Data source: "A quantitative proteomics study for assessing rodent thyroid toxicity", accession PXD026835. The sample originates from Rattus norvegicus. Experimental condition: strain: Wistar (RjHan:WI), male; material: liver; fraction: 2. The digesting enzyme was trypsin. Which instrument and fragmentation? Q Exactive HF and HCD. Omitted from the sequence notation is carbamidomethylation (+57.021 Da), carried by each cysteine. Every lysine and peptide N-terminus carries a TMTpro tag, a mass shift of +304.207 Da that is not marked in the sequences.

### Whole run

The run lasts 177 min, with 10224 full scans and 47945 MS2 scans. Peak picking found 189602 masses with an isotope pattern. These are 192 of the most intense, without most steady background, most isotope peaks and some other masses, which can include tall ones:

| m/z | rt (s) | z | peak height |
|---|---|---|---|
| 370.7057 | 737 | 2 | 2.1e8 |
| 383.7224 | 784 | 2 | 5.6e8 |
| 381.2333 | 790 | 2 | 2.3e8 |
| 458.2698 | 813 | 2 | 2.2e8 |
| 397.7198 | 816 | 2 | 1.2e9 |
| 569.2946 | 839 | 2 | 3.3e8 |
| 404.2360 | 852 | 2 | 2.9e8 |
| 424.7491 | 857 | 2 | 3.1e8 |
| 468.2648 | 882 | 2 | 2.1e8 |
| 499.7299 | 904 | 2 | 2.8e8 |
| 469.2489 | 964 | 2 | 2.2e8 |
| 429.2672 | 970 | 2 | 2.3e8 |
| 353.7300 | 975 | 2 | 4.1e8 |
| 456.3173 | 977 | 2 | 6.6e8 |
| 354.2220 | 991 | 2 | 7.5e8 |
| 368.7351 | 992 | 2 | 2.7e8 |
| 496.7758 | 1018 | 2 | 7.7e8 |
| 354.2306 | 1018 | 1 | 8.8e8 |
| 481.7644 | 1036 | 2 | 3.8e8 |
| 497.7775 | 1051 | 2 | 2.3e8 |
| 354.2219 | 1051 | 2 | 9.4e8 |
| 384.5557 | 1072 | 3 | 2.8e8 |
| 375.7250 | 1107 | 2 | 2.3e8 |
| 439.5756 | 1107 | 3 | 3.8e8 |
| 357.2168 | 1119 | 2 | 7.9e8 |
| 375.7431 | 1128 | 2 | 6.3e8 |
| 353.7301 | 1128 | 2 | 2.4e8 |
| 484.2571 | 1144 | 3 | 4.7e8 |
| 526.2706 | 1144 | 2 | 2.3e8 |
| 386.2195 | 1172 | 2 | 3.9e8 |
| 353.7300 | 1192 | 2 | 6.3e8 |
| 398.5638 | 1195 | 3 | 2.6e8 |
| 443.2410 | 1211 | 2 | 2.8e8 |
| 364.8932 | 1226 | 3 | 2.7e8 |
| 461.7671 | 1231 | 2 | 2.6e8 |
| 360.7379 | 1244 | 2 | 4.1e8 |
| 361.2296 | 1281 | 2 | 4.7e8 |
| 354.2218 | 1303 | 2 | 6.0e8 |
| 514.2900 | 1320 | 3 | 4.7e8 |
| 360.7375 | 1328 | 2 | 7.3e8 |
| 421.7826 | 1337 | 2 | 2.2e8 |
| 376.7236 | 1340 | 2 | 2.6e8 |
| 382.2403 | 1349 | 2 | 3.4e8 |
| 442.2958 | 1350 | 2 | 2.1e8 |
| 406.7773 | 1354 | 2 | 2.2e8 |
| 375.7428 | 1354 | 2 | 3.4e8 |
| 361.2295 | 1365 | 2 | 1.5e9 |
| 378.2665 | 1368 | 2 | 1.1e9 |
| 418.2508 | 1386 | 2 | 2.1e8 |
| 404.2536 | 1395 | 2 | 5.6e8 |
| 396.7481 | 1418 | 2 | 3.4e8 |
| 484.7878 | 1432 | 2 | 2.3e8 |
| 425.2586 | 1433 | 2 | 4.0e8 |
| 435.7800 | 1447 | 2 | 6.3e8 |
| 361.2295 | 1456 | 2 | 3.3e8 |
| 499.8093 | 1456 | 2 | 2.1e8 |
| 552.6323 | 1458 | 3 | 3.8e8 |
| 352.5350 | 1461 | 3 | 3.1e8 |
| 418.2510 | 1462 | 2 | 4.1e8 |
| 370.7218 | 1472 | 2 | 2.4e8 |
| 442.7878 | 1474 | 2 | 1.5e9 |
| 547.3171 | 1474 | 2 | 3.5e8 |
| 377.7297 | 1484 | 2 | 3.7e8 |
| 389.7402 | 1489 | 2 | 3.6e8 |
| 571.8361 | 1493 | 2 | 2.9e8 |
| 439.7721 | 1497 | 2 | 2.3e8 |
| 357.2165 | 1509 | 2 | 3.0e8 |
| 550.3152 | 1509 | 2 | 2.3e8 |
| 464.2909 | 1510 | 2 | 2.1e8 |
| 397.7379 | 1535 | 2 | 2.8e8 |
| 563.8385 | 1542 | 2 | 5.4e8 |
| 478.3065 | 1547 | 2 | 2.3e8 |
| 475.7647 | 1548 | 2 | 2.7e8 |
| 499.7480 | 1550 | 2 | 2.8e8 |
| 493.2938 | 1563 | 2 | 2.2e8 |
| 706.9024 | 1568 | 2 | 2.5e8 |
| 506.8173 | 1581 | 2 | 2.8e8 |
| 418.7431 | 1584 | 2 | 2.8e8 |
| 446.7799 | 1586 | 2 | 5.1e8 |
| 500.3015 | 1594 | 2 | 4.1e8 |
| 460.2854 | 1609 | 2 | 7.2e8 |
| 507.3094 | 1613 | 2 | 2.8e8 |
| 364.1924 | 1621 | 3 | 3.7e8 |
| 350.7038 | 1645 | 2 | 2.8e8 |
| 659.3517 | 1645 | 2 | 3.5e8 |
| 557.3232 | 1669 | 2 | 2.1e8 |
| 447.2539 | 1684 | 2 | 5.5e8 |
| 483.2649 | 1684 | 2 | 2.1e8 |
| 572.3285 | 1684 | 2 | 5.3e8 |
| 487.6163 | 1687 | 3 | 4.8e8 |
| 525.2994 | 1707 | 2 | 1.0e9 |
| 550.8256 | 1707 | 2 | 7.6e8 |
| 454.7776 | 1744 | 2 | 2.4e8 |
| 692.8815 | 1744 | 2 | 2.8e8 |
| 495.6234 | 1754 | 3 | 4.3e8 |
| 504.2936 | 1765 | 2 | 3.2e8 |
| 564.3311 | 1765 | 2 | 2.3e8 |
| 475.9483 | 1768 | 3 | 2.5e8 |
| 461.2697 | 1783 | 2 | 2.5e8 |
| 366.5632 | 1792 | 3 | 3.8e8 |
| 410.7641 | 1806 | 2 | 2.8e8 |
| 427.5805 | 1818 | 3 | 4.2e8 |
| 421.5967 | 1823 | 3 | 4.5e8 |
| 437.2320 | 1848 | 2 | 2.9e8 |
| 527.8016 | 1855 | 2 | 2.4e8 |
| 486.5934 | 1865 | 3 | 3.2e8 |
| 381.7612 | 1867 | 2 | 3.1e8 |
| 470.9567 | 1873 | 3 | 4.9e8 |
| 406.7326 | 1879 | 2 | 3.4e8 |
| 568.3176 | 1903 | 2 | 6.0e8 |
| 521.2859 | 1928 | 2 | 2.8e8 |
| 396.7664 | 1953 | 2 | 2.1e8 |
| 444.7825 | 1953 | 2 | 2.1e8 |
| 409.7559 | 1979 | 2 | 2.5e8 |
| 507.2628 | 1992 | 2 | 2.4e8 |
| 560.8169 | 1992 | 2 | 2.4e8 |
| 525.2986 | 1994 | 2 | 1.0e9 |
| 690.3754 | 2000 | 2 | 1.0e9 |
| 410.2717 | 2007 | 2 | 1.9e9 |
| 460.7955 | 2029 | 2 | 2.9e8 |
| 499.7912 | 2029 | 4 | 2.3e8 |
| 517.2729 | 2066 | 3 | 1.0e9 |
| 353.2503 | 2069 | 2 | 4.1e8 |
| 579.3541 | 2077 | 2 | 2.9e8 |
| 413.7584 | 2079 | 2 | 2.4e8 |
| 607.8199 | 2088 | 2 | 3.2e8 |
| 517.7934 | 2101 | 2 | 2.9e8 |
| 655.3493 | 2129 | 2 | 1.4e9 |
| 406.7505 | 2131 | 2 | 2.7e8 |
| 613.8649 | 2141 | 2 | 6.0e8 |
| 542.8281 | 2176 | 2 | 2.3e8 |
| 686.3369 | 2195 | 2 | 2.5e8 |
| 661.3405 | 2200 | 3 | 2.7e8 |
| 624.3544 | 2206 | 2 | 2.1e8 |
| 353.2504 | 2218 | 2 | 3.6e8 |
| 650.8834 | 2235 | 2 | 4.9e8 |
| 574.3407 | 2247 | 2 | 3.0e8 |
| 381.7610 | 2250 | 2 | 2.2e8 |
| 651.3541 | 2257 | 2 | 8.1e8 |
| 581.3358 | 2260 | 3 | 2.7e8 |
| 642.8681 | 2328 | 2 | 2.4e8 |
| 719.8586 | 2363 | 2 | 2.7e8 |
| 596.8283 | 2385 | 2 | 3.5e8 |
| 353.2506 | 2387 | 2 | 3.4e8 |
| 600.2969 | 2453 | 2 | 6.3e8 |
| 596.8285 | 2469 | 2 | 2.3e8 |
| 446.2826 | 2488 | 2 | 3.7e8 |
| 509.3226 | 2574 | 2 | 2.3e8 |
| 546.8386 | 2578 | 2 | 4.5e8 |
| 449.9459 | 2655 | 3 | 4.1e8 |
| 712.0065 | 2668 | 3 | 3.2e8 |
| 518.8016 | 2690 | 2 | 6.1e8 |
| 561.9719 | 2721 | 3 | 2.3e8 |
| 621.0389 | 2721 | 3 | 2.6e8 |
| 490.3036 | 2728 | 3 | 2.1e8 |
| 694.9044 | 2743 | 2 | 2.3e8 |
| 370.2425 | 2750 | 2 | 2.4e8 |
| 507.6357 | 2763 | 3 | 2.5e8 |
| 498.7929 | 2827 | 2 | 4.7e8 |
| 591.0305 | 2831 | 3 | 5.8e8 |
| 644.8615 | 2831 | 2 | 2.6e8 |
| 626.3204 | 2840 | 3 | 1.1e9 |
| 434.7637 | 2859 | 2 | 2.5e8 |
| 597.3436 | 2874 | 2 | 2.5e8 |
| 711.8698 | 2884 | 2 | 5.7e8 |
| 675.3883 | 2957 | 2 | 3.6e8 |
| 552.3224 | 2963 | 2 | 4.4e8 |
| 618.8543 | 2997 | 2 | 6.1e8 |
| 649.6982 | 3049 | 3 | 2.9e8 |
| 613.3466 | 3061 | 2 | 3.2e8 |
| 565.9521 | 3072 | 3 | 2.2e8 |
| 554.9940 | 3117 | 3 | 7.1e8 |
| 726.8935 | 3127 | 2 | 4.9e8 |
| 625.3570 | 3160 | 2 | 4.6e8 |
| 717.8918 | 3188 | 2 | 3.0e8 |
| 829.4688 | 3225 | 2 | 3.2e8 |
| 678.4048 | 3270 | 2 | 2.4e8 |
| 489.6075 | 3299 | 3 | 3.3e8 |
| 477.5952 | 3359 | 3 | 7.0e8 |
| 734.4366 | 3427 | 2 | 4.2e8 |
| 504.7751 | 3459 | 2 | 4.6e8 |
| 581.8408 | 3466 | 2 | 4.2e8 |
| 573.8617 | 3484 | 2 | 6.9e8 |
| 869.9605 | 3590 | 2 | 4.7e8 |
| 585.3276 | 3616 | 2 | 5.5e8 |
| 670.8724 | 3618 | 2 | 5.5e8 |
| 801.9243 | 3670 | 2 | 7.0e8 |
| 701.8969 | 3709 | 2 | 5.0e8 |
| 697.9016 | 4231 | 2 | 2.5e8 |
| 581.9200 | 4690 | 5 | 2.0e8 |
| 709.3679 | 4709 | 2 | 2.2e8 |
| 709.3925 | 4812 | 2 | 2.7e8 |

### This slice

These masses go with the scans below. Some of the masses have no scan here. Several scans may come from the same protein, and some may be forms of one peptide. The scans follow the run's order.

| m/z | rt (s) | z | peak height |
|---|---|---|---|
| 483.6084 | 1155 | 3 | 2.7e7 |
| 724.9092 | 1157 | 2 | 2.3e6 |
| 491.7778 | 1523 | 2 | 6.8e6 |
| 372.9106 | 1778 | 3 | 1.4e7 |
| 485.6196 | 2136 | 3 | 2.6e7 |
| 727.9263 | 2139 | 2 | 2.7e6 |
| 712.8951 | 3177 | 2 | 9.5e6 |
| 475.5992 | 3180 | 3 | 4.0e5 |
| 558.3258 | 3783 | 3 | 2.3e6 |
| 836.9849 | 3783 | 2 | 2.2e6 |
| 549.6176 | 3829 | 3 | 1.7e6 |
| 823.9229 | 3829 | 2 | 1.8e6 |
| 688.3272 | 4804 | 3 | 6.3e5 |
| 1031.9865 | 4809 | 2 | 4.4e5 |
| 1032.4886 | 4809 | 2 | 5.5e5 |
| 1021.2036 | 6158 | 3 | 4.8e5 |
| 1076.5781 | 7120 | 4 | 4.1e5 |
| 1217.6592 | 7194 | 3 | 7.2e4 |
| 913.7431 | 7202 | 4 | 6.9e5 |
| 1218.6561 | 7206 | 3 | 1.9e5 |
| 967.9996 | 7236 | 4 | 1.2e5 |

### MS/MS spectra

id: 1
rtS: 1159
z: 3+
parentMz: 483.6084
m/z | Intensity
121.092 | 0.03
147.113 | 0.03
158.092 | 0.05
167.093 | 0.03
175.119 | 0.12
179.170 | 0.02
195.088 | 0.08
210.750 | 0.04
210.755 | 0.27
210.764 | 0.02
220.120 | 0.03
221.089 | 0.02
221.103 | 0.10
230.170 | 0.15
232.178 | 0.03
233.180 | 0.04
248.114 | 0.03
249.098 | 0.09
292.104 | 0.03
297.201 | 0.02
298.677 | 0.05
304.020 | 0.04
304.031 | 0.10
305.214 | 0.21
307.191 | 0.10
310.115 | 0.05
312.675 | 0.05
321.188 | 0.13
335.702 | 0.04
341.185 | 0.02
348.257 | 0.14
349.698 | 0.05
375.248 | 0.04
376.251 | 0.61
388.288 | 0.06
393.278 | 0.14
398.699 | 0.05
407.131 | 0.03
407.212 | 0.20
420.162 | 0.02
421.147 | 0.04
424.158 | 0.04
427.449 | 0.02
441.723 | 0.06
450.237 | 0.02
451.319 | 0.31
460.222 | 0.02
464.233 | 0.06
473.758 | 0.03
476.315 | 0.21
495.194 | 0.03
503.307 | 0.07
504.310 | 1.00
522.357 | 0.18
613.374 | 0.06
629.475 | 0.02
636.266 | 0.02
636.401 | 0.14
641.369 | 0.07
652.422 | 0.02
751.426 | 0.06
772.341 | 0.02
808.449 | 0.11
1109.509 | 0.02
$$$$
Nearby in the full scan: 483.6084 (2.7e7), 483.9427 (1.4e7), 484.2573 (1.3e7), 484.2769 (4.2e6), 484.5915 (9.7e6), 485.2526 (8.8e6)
Ions assigned:
* 451.319 = y1 +K
* 522.357 = y2 +A
* 636.401 = y3 +N
* 751.426 = y4 +D
* 808.449 = y5 +G
* 376.251 = b1 +A
* 504.310 = b2 +Q
* 641.369 = b3 +H
* 321.188 = b3++
* 349.698 = b4++ +G
* 407.212 = b5++ +D
* 464.233 = b6++ +N
* 312.675 = b3-NH3++
* 341.185 = b4-NH3++
* 398.699 = b5-NH3++
* 348.257 = a1
* 476.315 = a2
* 613.374 = a3
* 167.093 = int HG-CO
* 195.088 = int HG
* 310.115 = int HGD
* 424.158 = int HGDN
* 305.214 = cleaved tag
Interpretation: AQHGDNAK
Confidence: 99%
From: Xanthine dehydrogenase/oxidase (Xdh, P22985)

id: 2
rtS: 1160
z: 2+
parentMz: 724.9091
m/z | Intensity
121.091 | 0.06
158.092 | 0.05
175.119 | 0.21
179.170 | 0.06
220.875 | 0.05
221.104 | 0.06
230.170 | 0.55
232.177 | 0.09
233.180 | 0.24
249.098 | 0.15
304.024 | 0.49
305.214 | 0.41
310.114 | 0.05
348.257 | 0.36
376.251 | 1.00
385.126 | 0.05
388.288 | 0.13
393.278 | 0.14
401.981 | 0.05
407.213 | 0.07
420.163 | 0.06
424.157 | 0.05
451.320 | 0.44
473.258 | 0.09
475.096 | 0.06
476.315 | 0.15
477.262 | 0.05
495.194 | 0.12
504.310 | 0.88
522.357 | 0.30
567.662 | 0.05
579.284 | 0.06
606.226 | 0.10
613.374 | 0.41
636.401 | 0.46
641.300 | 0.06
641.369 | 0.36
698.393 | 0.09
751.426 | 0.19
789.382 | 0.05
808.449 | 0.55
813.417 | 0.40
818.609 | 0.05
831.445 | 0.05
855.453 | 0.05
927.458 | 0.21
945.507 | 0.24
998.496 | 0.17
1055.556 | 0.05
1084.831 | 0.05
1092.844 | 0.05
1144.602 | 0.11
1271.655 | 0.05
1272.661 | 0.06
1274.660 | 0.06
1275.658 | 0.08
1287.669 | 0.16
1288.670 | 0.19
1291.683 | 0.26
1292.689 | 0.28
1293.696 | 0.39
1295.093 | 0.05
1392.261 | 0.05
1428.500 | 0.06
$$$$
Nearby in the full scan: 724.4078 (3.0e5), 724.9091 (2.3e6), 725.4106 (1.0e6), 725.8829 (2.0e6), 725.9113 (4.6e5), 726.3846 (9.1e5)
Same neutral mass as scan 1, in a different charge state and at about the same time. Shared peaks include scan 1's b2, b3, b5++, y1, y2, y3, y4 and y5.
Ions assigned:
* 451.320 = y1 +K
* 522.357 = y2 +A
* 636.401 = y3 +N
* 751.426 = y4 +D
* 808.449 = y5 +G
* 945.507 = y6 +H
* 473.258 = y6++
* 376.251 = b1 +A
* 504.310 = b2 +Q
* 641.369 = b3 +H
* 698.393 = b4 +G
* 813.417 = b5 +D
* 407.213 = b5++
* 927.458 = b6 +N
* 998.496 = b7 +A
* 1055.556 = y7-H2O
* 348.257 = a1
* 476.315 = a2
* 613.374 = a3
* 310.114 = int HGD
* 424.157 = int HGDN
* 305.214 = cleaved tag
Interpretation: AQHGDNAK
Confidence: 99%
From: Xanthine dehydrogenase/oxidase (Xdh, P22985)

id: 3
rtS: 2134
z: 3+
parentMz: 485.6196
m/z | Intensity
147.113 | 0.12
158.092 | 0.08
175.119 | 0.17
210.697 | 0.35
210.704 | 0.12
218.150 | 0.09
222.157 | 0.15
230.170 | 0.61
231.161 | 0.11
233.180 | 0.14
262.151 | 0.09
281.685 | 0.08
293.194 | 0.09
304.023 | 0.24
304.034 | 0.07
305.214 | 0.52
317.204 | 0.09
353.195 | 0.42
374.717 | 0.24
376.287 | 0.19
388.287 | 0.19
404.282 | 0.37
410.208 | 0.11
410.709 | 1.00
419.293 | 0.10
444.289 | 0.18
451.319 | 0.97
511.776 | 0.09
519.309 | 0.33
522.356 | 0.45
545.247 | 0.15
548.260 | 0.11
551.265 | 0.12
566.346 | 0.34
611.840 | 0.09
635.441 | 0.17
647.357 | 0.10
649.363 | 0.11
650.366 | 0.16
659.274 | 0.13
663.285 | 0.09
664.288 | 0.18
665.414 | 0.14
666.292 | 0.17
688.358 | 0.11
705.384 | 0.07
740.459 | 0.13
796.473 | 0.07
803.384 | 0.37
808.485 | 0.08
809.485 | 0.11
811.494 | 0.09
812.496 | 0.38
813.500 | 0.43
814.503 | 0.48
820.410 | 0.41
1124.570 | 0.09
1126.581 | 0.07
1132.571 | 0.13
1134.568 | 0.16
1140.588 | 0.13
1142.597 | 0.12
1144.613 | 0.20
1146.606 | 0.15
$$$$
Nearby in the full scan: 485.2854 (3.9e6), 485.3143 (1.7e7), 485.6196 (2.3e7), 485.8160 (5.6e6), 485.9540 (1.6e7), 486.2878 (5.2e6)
Ions assigned:
* 451.319 = y1 +K
* 522.356 = y2 +A
* 635.441 = y3 +I
* 231.161 = b1++ +R
* 705.384 = b3 +ED
* 353.195 = b3++
* 820.410 = b4 +D
* 410.709 = b4++
* 688.358 = b3-NH3
* 803.384 = b4-NH3
* 305.214 = cleaved tag
Interpretation: REDDIAK
Confidence: 99%
From: Xanthine dehydrogenase/oxidase (Xdh, P22985)

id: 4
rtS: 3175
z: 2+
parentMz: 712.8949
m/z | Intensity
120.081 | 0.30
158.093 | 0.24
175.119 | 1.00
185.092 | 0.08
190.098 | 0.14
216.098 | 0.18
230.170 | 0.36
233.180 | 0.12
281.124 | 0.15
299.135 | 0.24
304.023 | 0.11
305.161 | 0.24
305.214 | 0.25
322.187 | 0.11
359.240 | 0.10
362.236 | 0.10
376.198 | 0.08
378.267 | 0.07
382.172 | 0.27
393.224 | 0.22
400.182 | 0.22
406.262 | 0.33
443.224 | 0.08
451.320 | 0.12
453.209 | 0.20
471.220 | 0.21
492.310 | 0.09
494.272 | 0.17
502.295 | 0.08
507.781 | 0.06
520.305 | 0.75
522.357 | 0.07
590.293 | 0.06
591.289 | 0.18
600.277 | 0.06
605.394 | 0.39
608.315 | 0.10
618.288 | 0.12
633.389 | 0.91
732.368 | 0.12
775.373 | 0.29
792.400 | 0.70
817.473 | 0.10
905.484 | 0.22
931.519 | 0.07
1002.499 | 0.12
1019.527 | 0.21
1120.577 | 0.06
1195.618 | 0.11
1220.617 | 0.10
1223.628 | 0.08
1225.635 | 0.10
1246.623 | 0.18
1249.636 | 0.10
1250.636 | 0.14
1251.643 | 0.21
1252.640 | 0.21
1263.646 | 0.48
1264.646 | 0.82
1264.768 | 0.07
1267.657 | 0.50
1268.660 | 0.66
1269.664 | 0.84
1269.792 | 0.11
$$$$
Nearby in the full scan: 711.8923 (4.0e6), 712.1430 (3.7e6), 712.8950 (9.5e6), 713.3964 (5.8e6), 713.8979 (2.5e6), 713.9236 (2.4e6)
Ions assigned:
* 175.119 = y1 +R
* 322.187 = y2 +F
* 393.224 = y3 +A
* 494.272 = y4 +T
* 608.315 = y5 +N
* 792.400 = y7 +PS
* 905.484 = y8 +L
* 1019.527 = y9 +N
* 406.262 = b1 +T
* 520.305 = b2 +N
* 633.389 = b3 +L
* 817.473 = b5 +PS
* 931.519 = b6 +N
* 158.093 = y1-NH3
* 305.161 = y2-NH3
* 376.198 = y3-NH3
* 591.289 = y5-NH3
* 775.373 = y7-NH3
* 1002.499 = y9-NH3
* 502.295 = b2-H2O
* 378.267 = a1
* 492.310 = a2
* 605.394 = a3
* 185.092 = int PS
* 216.098 = int NT
* 281.124 = int PSN-H2O
* 299.135 = int PSN
* 400.182 = int PSNT
* 471.220 = int PSNTA
* 618.288 = int PSNTAF
* 120.081 = F immonium
* 305.214 = cleaved tag
Interpretation: TNLPSNTAFR
Confidence: 99%
From: Xanthine dehydrogenase/oxidase (Xdh, P22985) (or a close relative)

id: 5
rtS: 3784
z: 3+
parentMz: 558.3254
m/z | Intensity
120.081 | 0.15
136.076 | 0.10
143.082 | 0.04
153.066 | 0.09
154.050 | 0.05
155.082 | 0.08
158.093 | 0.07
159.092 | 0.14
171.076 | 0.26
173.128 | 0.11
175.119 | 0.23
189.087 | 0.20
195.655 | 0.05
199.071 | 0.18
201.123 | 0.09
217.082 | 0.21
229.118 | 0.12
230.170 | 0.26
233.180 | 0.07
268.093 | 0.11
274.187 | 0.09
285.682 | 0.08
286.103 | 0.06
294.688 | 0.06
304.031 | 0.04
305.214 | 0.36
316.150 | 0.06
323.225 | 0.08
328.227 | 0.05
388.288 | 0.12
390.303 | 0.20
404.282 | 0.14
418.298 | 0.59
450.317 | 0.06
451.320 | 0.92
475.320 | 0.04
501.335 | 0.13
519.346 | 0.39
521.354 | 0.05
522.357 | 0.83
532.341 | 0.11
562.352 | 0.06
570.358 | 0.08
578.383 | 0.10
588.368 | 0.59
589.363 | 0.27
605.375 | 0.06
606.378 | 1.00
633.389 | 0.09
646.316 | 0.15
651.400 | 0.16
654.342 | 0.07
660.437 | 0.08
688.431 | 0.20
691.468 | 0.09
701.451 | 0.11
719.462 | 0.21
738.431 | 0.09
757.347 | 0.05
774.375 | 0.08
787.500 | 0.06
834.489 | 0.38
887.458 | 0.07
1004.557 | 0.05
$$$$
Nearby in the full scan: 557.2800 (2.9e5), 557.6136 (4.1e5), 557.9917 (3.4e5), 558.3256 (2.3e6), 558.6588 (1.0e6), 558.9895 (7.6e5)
Ions assigned:
* 451.320 = y1 +K
* 522.357 = y2 +A
* 651.400 = y3 +E
* 738.431 = y4 +S
* 418.298 = b1 +I
* 519.346 = b2 +T
* 606.378 = b3 +S
* 719.462 = b4 +I
* 834.489 = b5 +D
* 633.389 = y3-H2O
* 501.335 = b2-H2O
* 588.368 = b3-H2O
* 701.451 = b4-H2O
* 1004.557 = b7-H2O
* 390.303 = a1
* 578.383 = a3
* 691.468 = a4
* 171.076 = int TS-H2O
* 173.128 = int SI-CO
* 189.087 = int TS
* 199.071 = int DT-H2O
* 201.123 = int SI
* 217.082 = int DT
* 229.118 = int ID
* 316.150 = int SID
* 305.214 = cleaved tag
Interpretation: ITSIDTSEAK
Confidence: 99%
From: Xanthine dehydrogenase/oxidase (Xdh, P22985)

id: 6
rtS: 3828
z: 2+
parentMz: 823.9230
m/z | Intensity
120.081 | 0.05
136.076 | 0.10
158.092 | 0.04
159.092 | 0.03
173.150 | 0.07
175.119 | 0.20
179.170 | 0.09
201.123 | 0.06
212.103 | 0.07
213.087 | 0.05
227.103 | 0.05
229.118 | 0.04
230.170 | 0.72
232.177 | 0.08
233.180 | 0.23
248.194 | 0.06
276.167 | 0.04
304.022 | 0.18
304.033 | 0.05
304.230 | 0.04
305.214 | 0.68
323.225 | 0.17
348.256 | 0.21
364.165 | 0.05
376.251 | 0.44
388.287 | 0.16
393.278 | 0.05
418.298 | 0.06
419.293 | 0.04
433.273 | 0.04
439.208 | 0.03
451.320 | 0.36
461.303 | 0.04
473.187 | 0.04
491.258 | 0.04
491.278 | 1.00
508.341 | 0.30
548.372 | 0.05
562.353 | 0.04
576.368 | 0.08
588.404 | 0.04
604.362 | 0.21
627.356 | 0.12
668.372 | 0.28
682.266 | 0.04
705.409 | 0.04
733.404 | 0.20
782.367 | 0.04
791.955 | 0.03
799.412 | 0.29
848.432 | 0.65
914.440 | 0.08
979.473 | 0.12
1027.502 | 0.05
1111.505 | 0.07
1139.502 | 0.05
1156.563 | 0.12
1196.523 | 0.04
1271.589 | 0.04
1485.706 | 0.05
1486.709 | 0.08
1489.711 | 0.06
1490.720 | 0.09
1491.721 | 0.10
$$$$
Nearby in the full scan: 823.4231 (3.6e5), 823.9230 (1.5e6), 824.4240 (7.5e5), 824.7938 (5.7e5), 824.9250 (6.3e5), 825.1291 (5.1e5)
Ions assigned:
* 451.320 = y1 +K
* 508.341 = y2 +G
* 668.372 = y3 +C
* 799.412 = y4 +M
* 914.440 = y5 +D
* 1156.563 = y7 +LE
* 1271.589 = y8 +D
* 376.251 = b1 +A
* 491.278 = b2 +D
* 604.362 = b3 +L
* 733.404 = b4 +E
* 848.432 = b5 +D
* 979.473 = b6 +M
* 1139.502 = b7 +C
* 1196.523 = b8 +G
* 348.256 = a1
* 576.368 = a3
* 705.409 = a4
* 1111.505 = a7
* 201.123 = int DL-CO
* 229.118 = int DL
* 473.187 = int DLED
* 305.214 = cleaved tag
Interpretation: ADLEDMCGK
Confidence: 99%
From: Xanthine dehydrogenase/oxidase (Xdh, P22985)

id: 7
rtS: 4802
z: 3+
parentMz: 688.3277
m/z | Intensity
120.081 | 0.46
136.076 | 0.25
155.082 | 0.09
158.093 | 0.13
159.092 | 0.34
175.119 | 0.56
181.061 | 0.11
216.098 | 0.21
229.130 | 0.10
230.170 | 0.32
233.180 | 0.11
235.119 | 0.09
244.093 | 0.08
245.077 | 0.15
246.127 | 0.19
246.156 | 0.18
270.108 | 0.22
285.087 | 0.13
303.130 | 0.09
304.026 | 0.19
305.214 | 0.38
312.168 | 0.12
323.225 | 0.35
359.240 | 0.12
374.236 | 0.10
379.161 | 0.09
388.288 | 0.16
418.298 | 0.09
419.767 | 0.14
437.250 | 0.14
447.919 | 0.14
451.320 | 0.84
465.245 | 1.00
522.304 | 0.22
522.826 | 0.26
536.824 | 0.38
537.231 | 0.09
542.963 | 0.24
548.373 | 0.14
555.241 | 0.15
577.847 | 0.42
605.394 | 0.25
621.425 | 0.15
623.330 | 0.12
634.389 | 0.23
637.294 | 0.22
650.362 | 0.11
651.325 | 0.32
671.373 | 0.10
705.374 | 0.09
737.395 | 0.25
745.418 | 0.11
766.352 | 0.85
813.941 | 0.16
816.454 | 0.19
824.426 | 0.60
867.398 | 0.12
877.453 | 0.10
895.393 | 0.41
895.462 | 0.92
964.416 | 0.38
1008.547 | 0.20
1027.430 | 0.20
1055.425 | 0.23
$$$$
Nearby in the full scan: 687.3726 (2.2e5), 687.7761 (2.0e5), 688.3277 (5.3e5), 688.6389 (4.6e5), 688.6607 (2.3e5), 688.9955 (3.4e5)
Ions assigned:
* 175.119 = y1 +R
* 246.156 = y2 +A
* 359.240 = y3 +L
* 522.304 = y4 +Y
* 650.362 = y5 +Q
* 737.395 = y6 +S
* 824.426 = y7 +S
* 895.462 = y8 +A
* 1008.547 = y9 +I
* 465.245 = b1 +C
* 651.325 = b2 +W
* 766.352 = b3 +D
* 895.393 = b4 +E
* 1055.425 = b5 +C
* 158.093 = y1-NH3
* 229.130 = y2-NH3
* 877.453 = y8-H2O
* 437.250 = a1
* 623.330 = a2
* 867.398 = a4
* 1027.430 = a5
* 216.098 = int SQ
* 245.077 = int DE
* 303.130 = int SSQ
* 379.161 = int SQY
* 136.076 = Y immonium
* 159.092 = W immonium
* 305.214 = cleaved tag
Interpretation: CWDECIASSQYLAR
Confidence: 99%
From: Xanthine dehydrogenase/oxidase (Xdh, P22985)

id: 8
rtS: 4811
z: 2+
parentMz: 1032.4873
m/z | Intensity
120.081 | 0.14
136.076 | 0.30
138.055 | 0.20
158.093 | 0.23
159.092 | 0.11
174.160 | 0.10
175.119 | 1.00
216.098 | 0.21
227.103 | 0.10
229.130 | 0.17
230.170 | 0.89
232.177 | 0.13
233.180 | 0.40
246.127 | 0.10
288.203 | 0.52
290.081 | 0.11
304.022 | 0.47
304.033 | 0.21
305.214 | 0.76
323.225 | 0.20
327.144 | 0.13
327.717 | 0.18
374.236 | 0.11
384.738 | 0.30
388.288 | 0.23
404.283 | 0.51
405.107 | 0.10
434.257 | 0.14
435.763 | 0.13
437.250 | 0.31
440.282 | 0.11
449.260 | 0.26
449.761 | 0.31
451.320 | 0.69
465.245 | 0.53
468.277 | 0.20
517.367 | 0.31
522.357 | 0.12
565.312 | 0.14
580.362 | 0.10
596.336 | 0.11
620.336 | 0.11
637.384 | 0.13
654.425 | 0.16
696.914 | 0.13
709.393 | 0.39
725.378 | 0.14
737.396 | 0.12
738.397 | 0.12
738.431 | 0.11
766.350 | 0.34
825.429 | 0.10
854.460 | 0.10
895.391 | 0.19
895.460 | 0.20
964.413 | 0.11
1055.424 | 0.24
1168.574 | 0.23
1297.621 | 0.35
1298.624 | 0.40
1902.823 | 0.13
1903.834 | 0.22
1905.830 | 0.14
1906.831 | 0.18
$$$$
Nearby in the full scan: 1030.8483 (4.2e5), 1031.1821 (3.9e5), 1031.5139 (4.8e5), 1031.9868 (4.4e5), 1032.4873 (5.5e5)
Ions assigned:
* 175.119 = y1 +R
* 737.396 = y6
* 895.460 = y8 +AS
* 1168.574 = y10 +CI
* 1297.621 = y11 +E
* 465.245 = b1 +C
* 766.350 = b3 +WD
* 895.391 = b4 +E
* 1055.424 = b5 +C
* 158.093 = y1-NH3
* 229.130 = y2-NH3
* 437.250 = a1
* 405.107 = int DEC
* 136.076 = Y immonium
* 159.092 = W immonium
* 305.214 = cleaved tag
* 738.397 = y6 13C
* 1298.624 = y11 13C
Interpretation: CWDECIASSQYLAR at M+1
Confidence: 99%
From: Xanthine dehydrogenase/oxidase (Xdh, P22985)

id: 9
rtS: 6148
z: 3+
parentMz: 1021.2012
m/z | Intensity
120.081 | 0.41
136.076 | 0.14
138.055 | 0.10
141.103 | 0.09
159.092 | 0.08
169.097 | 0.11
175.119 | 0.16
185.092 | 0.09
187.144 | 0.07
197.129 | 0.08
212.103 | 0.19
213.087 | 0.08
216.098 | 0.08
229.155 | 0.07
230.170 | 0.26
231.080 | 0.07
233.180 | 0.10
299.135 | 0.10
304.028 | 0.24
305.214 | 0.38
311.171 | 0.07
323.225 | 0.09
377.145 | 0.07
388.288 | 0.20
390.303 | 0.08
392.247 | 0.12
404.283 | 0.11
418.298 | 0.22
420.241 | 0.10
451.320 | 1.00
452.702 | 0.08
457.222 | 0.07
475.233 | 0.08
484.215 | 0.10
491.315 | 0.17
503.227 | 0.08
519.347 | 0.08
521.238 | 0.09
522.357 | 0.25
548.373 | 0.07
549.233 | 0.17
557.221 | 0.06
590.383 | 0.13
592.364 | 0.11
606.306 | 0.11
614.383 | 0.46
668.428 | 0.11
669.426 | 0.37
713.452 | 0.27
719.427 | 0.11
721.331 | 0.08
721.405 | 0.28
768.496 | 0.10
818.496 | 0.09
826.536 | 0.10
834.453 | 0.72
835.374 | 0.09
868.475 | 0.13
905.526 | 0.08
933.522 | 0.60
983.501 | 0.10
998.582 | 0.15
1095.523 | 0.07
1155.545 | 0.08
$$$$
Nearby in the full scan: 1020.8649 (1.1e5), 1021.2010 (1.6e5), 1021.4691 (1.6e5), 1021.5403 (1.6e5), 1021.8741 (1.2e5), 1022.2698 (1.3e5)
Ions assigned:
* 451.320 = y1 +K
* 522.357 = y2 +A
* 669.426 = y3 +F
* 768.496 = y4 +V
* 998.582 = y6 +ET
* 418.298 = b1 +L
* 519.347 = b2 +T
* 590.383 = b3 +A
* 719.427 = b4 +E
* 834.453 = b5 +D
* 933.522 = b6 +V
* 390.303 = a1
* 905.526 = a6
* 299.135 = int PNS
* 311.171 = int VPN
* 377.145 = int FND
* 484.215 = int PNSNA
* 120.081 = F immonium
* 305.214 = cleaved tag
Interpretation: LTAEDVPNSNATGLFNDETVFAK
Confidence: 99%
From: Xanthine dehydrogenase/oxidase (Xdh, P22985)

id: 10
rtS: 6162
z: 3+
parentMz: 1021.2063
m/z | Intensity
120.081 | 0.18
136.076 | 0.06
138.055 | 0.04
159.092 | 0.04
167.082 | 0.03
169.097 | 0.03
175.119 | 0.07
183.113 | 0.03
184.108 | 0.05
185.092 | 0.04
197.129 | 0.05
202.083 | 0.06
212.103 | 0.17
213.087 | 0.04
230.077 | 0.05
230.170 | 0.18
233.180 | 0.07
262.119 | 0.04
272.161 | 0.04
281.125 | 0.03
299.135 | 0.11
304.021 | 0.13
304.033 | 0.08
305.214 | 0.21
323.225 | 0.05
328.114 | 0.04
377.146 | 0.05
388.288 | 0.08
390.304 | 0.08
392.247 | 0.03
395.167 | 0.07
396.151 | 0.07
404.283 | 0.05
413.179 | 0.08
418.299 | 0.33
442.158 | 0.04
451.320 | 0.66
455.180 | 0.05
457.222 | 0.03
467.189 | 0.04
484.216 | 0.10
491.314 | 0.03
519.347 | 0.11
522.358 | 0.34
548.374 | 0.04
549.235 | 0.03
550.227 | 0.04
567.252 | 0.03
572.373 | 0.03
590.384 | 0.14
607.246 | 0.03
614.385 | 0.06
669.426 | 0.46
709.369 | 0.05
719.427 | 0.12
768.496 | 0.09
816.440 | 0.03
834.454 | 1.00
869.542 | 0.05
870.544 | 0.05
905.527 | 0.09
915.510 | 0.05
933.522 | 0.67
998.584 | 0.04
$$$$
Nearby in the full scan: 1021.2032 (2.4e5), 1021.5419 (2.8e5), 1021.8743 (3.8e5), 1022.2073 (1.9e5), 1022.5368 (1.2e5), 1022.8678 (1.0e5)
Same precursor as scan 9 and at about the same time. Shared peaks include that scan's b4, b5, b6, y1, y2, y3, y4 and y6.
Ions assigned:
* 451.320 = y1 +K
* 522.358 = y2 +A
* 669.426 = y3 +F
* 768.496 = y4 +V
* 869.542 = y5 +T
* 998.584 = y6 +E
* 418.299 = b1 +L
* 519.347 = b2 +T
* 590.384 = b3 +A
* 719.427 = b4 +E
* 834.454 = b5 +D
* 933.522 = b6 +V
* 572.373 = b3-H2O
* 816.440 = b5-H2O
* 915.510 = b6-H2O
* 390.304 = a1
* 905.527 = a6
* 184.108 = int PN-CO
* 197.129 = int VP
* 202.083 = int NS
* 212.103 = int PN
* 230.077 = int ND
* 262.119 = int FN
* 272.161 = int TGL
* 281.125 = int PNS-H2O
* 299.135 = int PNS
* 377.146 = int FND
* 413.179 = int PNSN
* 484.216 = int PNSNA
* 120.081 = F immonium
* 305.214 = cleaved tag
* 870.544 = y5 13C
Interpretation: LTAEDVPNSNATGLFNDETVFAK
Confidence: 99%
From: Xanthine dehydrogenase/oxidase (Xdh, P22985)

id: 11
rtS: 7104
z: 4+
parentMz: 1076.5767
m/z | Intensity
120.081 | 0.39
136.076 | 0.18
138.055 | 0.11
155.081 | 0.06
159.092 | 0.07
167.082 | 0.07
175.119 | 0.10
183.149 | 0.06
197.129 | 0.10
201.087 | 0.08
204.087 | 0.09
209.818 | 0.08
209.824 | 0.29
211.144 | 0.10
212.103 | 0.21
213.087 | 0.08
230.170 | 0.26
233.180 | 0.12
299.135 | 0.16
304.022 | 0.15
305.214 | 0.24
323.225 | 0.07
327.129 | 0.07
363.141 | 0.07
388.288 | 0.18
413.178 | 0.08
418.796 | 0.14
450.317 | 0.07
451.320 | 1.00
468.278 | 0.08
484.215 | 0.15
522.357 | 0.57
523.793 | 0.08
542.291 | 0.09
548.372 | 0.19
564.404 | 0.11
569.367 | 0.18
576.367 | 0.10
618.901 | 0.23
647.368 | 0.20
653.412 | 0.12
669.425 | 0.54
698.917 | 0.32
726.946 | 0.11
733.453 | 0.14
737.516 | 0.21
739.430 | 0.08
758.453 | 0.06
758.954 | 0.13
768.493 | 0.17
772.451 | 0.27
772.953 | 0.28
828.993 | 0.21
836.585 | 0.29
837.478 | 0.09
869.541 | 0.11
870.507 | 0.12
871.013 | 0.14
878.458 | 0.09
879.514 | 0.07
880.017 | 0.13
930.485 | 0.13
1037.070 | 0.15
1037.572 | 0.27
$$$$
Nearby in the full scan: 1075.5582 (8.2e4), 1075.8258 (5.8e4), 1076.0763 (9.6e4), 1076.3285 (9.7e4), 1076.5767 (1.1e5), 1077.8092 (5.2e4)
Ions assigned:
* 451.320 = y1 +K
* 522.357 = y2 +A
* 669.425 = y3 +F
* 768.493 = y4 +V
* 869.541 = y5 +T
* 737.516 = b1 +K
* 836.585 = b2 +V
* 418.796 = b2++
* 569.367 = b5++ +PGF
* 618.901 = b6++ +V
* 698.917 = b7++ +C
* 772.451 = b8++ +F
* 828.993 = b9++ +L
* 879.514 = b10++ +T
* 1037.070 = b13++ +AED
* 870.507 = b10-H2O++
* 155.081 = int PG
* 197.129 = int VP
* 201.087 = int AE
* 212.103 = int PN
* 299.135 = int PNS
* 413.178 = int PNSN
* 484.215 = int PNSNA
* 120.081 = F immonium
* 305.214 = cleaved tag
* 772.953 = b8++ 13C
* 871.013 = b10-H2O++ 13C
* 880.017 = b10++ 13C
* 1037.572 = b13++ 13C
Interpretation: KVPGFVCFLTAEDVPNSNATGLFNDETVFAK at M+3
Confidence: 80%
From: Xanthine dehydrogenase/oxidase (Xdh, P22985), if the peptide is right

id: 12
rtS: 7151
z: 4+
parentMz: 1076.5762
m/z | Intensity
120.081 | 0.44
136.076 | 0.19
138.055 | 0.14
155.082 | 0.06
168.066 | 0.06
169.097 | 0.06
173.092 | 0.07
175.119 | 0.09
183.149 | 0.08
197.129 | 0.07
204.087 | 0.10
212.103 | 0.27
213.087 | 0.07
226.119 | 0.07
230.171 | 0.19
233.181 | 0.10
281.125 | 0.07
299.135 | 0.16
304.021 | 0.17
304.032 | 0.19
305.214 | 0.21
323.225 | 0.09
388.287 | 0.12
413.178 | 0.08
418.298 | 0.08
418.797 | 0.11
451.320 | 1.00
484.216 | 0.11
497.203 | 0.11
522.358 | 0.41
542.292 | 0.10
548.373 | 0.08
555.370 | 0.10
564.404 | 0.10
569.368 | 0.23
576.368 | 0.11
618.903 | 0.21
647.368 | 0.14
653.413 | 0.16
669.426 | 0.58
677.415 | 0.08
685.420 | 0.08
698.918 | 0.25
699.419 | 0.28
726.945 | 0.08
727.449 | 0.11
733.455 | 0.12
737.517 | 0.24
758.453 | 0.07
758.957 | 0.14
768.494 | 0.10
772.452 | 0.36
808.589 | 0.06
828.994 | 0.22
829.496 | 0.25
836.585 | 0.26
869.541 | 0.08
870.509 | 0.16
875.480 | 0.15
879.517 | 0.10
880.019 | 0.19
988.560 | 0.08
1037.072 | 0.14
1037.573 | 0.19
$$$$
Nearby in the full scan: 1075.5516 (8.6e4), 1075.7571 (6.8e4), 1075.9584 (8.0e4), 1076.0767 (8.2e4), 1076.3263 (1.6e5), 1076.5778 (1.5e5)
Ions assigned:
* 451.320 = y1 +K
* 522.358 = y2 +A
* 669.426 = y3 +F
* 768.494 = y4 +V
* 869.541 = y5 +T
* 737.517 = b1 +K
* 836.585 = b2 +V
* 418.797 = b2++
* 569.368 = b5++ +PGF
* 618.903 = b6++ +V
* 698.918 = b7++ +C
* 772.452 = b8++ +F
* 828.994 = b9++ +L
* 879.517 = b10++ +T
* 1037.072 = b13++ +AED
* 870.509 = b10-H2O++
* 808.589 = a2
* 155.082 = int PG
* 173.092 = int TA
* 197.129 = int VP
* 212.103 = int PN
* 281.125 = int PNS-H2O
* 299.135 = int PNS
* 413.178 = int PNSN
* 484.216 = int PNSNA
* 120.081 = F immonium
* 305.214 = cleaved tag
* 699.419 = b7++ 13C
* 829.496 = b9++ 13C
* 880.019 = b10++ 13C
* 1037.573 = b13++ 13C
Interpretation: KVPGFVCFLTAEDVPNSNATGLFNDETVFAK at M+3
Confidence: 70%
Other contenders: KVPGFVCFLTAEDVPNSN(+0.98)ATGLFNDETVFAK at M+2 (prob. 5%); KVPGFVCFLTAEDVPN(+0.98)SNATGLFNDETVFAK at M+2 (prob. 5%)
From: Xanthine dehydrogenase/oxidase (Xdh, P22985)

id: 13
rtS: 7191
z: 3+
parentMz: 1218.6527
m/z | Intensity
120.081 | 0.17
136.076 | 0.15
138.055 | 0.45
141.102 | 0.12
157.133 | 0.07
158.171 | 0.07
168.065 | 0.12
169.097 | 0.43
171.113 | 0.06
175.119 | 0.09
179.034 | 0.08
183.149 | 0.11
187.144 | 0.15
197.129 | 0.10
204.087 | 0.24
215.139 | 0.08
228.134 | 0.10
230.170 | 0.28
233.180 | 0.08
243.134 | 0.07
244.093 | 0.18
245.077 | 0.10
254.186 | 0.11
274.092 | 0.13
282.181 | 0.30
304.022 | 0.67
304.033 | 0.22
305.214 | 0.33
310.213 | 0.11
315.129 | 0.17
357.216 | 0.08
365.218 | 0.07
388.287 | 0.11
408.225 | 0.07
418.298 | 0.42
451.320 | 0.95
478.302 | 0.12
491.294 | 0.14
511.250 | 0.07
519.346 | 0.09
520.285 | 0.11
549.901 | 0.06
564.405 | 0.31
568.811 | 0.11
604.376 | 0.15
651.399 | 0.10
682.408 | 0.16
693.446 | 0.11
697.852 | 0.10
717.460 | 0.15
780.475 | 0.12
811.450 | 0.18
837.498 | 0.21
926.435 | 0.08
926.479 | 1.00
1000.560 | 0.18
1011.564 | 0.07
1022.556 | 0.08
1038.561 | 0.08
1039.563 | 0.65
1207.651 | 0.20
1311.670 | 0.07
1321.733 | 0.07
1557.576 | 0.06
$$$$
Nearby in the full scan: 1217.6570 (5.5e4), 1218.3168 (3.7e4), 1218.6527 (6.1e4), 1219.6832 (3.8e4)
Ions assigned:
* 451.320 = y1 +K
* 564.405 = y2 +I
* 693.446 = y3 +E
* 780.475 = y4 +S
* 837.498 = y5 +G
* 1000.560 = y6 +Y
* 418.298 = b1 +I
* 519.346 = b2 +T
* 682.408 = b3 +Y
* 811.450 = b4 +E
* 926.479 = b5 +D
* 1039.563 = b6 +L
* 1207.651 = b8 +PA
* 1011.564 = a6
* 141.102 = int PA-CO
* 169.097 = int PA
* 187.144 = int IT-CO
* 197.129 = int IT-H2O
* 215.139 = int IT
* 243.134 = int EI
* 244.093 = int QD
* 245.077 = int ED
* 282.181 = int LPA
* 315.129 = int QDA
* 120.081 = F immonium
* 136.076 = Y immonium
* 305.214 = cleaved tag
Interpretation: ITYEDLPAIITIQDAIN(+0.98)NNSFYGSEIK at M+2
Confidence: 25%
Other contenders: ITYEDLPAIITIQDAINN(+0.98)NSFYGSEIK at M+2 (prob. 20%); ITYEDLPAIITIQDAINNN(+0.98)SFYGSEIK at M+2 (prob. 20%); ITYEDLPAIITIQDAINNNSFYGSEIK at M+3 (prob. 15%)
From: Xanthine dehydrogenase/oxidase (Xdh, P22985), if the peptide is right

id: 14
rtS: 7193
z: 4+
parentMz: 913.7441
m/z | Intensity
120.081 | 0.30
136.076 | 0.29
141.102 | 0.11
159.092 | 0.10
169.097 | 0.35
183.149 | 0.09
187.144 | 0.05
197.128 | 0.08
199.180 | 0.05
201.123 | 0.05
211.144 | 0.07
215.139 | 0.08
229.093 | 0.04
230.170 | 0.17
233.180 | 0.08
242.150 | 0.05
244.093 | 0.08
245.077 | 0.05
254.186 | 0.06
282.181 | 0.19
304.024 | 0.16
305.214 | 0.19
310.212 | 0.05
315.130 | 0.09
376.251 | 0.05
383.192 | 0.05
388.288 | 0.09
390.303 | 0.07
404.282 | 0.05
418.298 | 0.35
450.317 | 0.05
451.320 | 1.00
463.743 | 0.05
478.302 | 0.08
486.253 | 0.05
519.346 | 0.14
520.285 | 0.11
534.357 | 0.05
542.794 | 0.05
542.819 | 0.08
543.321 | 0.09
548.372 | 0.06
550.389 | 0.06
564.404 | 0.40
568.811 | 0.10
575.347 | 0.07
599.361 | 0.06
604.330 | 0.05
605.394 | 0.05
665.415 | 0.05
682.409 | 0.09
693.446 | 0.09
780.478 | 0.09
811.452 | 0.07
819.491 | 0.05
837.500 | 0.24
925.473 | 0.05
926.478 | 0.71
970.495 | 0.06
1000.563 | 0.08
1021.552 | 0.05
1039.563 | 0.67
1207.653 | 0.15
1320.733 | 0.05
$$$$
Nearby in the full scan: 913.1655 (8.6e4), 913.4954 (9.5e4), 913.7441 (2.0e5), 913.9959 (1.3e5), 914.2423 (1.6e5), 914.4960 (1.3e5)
Ions assigned:
* 451.320 = y1 +K
* 564.404 = y2 +I
* 693.446 = y3 +E
* 780.478 = y4 +S
* 837.500 = y5 +G
* 1000.563 = y6 +Y
* 418.298 = b1 +I
* 519.346 = b2 +T
* 682.409 = b3 +Y
* 811.452 = b4 +E
* 926.478 = b5 +D
* 1039.563 = b6 +L
* 1207.653 = b8 +PA
* 1320.733 = b9 +I
* 819.491 = y5-H2O
* 1021.552 = b6-H2O
* 390.303 = a1
* 141.102 = int PA-CO
* 169.097 = int PA
* 183.149 = int LP-CO
* 187.144 = int IT-CO
* 197.128 = int IT-H2O
* 211.144 = int LP
* 215.139 = int IT
* 229.093 = int NN
* 242.150 = int IQ
* 244.093 = int QD
* 245.077 = int ED
* 282.181 = int LPA
* 315.130 = int QDA
* 120.081 = F immonium
* 136.076 = Y immonium
* 305.214 = cleaved tag
Interpretation: ITYEDLPAIITIQDAINNNSFYGSEIK at M+1
Confidence: 95%
From: Xanthine dehydrogenase/oxidase (Xdh, P22985)

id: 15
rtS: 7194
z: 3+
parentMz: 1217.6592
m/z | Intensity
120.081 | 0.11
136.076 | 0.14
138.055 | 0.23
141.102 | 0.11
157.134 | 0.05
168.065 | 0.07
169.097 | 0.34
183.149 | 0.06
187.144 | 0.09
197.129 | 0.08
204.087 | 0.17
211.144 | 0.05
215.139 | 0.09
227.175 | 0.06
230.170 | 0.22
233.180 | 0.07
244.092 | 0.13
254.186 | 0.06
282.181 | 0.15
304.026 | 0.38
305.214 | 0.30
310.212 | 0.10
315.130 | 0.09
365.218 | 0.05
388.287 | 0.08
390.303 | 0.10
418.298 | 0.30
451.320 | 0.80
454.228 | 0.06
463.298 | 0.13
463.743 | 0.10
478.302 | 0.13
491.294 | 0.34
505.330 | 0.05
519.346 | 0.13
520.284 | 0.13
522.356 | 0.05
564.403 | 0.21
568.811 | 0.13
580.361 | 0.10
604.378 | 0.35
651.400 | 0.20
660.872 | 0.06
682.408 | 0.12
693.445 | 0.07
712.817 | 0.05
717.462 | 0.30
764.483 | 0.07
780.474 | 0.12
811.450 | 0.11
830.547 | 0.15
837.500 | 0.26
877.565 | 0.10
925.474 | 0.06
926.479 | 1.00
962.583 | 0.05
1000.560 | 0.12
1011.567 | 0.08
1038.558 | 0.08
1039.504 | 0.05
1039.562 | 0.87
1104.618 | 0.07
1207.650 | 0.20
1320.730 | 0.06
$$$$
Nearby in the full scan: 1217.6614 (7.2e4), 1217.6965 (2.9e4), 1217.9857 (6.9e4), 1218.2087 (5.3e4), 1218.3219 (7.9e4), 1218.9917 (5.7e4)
Ions assigned:
* 451.320 = y1 +K
* 564.403 = y2 +I
* 693.445 = y3 +E
* 780.474 = y4 +S
* 837.500 = y5 +G
* 1000.560 = y6 +Y
* 418.298 = b1 +I
* 519.346 = b2 +T
* 682.408 = b3 +Y
* 811.450 = b4 +E
* 926.479 = b5 +D
* 1039.562 = b6 +L
* 1207.650 = b8 +PA
* 1320.730 = b9 +I
* 390.303 = a1
* 1011.567 = a6
* 141.102 = int PA-CO
* 169.097 = int PA
* 183.149 = int LP-CO
* 187.144 = int IT-CO
* 197.129 = int IT-H2O
* 211.144 = int LP
* 215.139 = int IT
* 227.175 = int II
* 244.092 = int QD
* 282.181 = int LPA
* 315.130 = int QDA
* 120.081 = F immonium
* 136.076 = Y immonium
* 305.214 = cleaved tag
Interpretation: ITYEDLPAIITIQDAINNNSFYGSEIK
Confidence: 99%
From: Xanthine dehydrogenase/oxidase (Xdh, P22985)

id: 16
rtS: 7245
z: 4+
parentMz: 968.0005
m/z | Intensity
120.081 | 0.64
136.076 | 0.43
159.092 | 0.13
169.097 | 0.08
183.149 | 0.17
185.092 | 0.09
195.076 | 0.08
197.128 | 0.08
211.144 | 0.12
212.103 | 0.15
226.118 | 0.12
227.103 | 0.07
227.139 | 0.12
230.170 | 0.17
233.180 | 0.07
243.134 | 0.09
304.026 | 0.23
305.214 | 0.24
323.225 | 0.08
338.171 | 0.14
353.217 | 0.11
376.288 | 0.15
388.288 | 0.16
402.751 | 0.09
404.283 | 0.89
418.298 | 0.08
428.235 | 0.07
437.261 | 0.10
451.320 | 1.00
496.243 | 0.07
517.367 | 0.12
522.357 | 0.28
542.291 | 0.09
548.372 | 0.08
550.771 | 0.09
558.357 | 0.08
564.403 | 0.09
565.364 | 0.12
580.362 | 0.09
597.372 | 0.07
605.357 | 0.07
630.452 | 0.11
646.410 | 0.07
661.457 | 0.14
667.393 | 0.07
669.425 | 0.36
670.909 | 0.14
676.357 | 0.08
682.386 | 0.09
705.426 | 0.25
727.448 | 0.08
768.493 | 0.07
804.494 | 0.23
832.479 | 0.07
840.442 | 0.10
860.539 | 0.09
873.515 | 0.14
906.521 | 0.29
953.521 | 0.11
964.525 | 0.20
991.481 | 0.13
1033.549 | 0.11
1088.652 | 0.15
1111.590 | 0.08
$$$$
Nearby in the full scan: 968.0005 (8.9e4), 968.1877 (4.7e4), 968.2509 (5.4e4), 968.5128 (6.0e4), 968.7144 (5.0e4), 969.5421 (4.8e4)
Ions assigned:
* 451.320 = y1 +K
* 522.357 = y2 +A
* 669.425 = y3 +F
* 768.493 = y4 +V
* 404.283 = b1 +V
* 558.357 = b3 +PG
* 705.426 = b4 +F
* 804.494 = b5 +V
* 964.525 = b6 +C
* 1111.590 = b7 +F
* 376.288 = a1
* 197.128 = int VP
* 212.103 = int PN
* 120.081 = F immonium
* 305.214 = cleaved tag
Interpretation: VPGFVCFLTAEDVPNSNATGLFNDETVFAK at M+1
Confidence: 85%
From: Xanthine dehydrogenase/oxidase (Xdh, P22985)

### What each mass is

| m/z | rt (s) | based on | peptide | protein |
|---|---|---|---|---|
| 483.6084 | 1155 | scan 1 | AQHGDNAK | Xdh |
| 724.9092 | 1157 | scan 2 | AQHGDNAK | Xdh |
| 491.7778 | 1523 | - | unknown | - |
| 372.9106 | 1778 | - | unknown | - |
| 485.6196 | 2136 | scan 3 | REDDIAK | Xdh |
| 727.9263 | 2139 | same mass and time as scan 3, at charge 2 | REDDIAK | Xdh |
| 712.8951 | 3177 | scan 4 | TNLPSNTAFR | Xdh (or a close relative) |
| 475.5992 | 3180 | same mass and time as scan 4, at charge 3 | TNLPSNTAFR | Xdh (or a close relative) |
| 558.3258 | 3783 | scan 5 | ITSIDTSEAK | Xdh |
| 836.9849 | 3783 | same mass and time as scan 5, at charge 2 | ITSIDTSEAK | Xdh |
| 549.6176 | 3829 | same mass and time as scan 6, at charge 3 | ADLEDMCGK | Xdh |
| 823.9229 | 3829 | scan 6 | ADLEDMCGK | Xdh |
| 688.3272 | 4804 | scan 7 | CWDECIASSQYLAR | Xdh |
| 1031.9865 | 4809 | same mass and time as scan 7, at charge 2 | CWDECIASSQYLAR | Xdh |
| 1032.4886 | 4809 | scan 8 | CWDECIASSQYLAR at M+1 | Xdh |
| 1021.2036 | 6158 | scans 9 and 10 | LTAEDVPNSNATGLFNDETVFAK | Xdh |
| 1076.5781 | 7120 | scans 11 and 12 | KVPGFVCFLTAEDVPNSNATGLFNDETVFAK at M+3 (uncertain) | Xdh, if the peptide is right |
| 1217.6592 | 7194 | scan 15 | ITYEDLPAIITIQDAINNNSFYGSEIK | Xdh |
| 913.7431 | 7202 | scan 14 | ITYEDLPAIITIQDAINNNSFYGSEIK at M+1 | Xdh |
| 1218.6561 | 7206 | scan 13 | ITYEDLPAIITIQDAIN(+0.98)NNSFYGSEIK at M+2 (only a guess) | Xdh, if the peptide is right |
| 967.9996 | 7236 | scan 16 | VPGFVCFLTAEDVPNSNATGLFNDETVFAK at M+1 | Xdh |

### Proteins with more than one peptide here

- Scans 1, 2, 3, 4, 5, 6, 7, 8, 9, 10, 12, 14, 15 and 16: 10 peptides of Xanthine dehydrogenase/oxidase (Xdh, P22985). These scans cover residues 426-432, 529-537, 617-657, 687-713, 903-912, 967-980 and 1283-1290 of its 1331 residues. 1 of the peptides could also come from a close relative. Scans 11 and 13 may belong here too.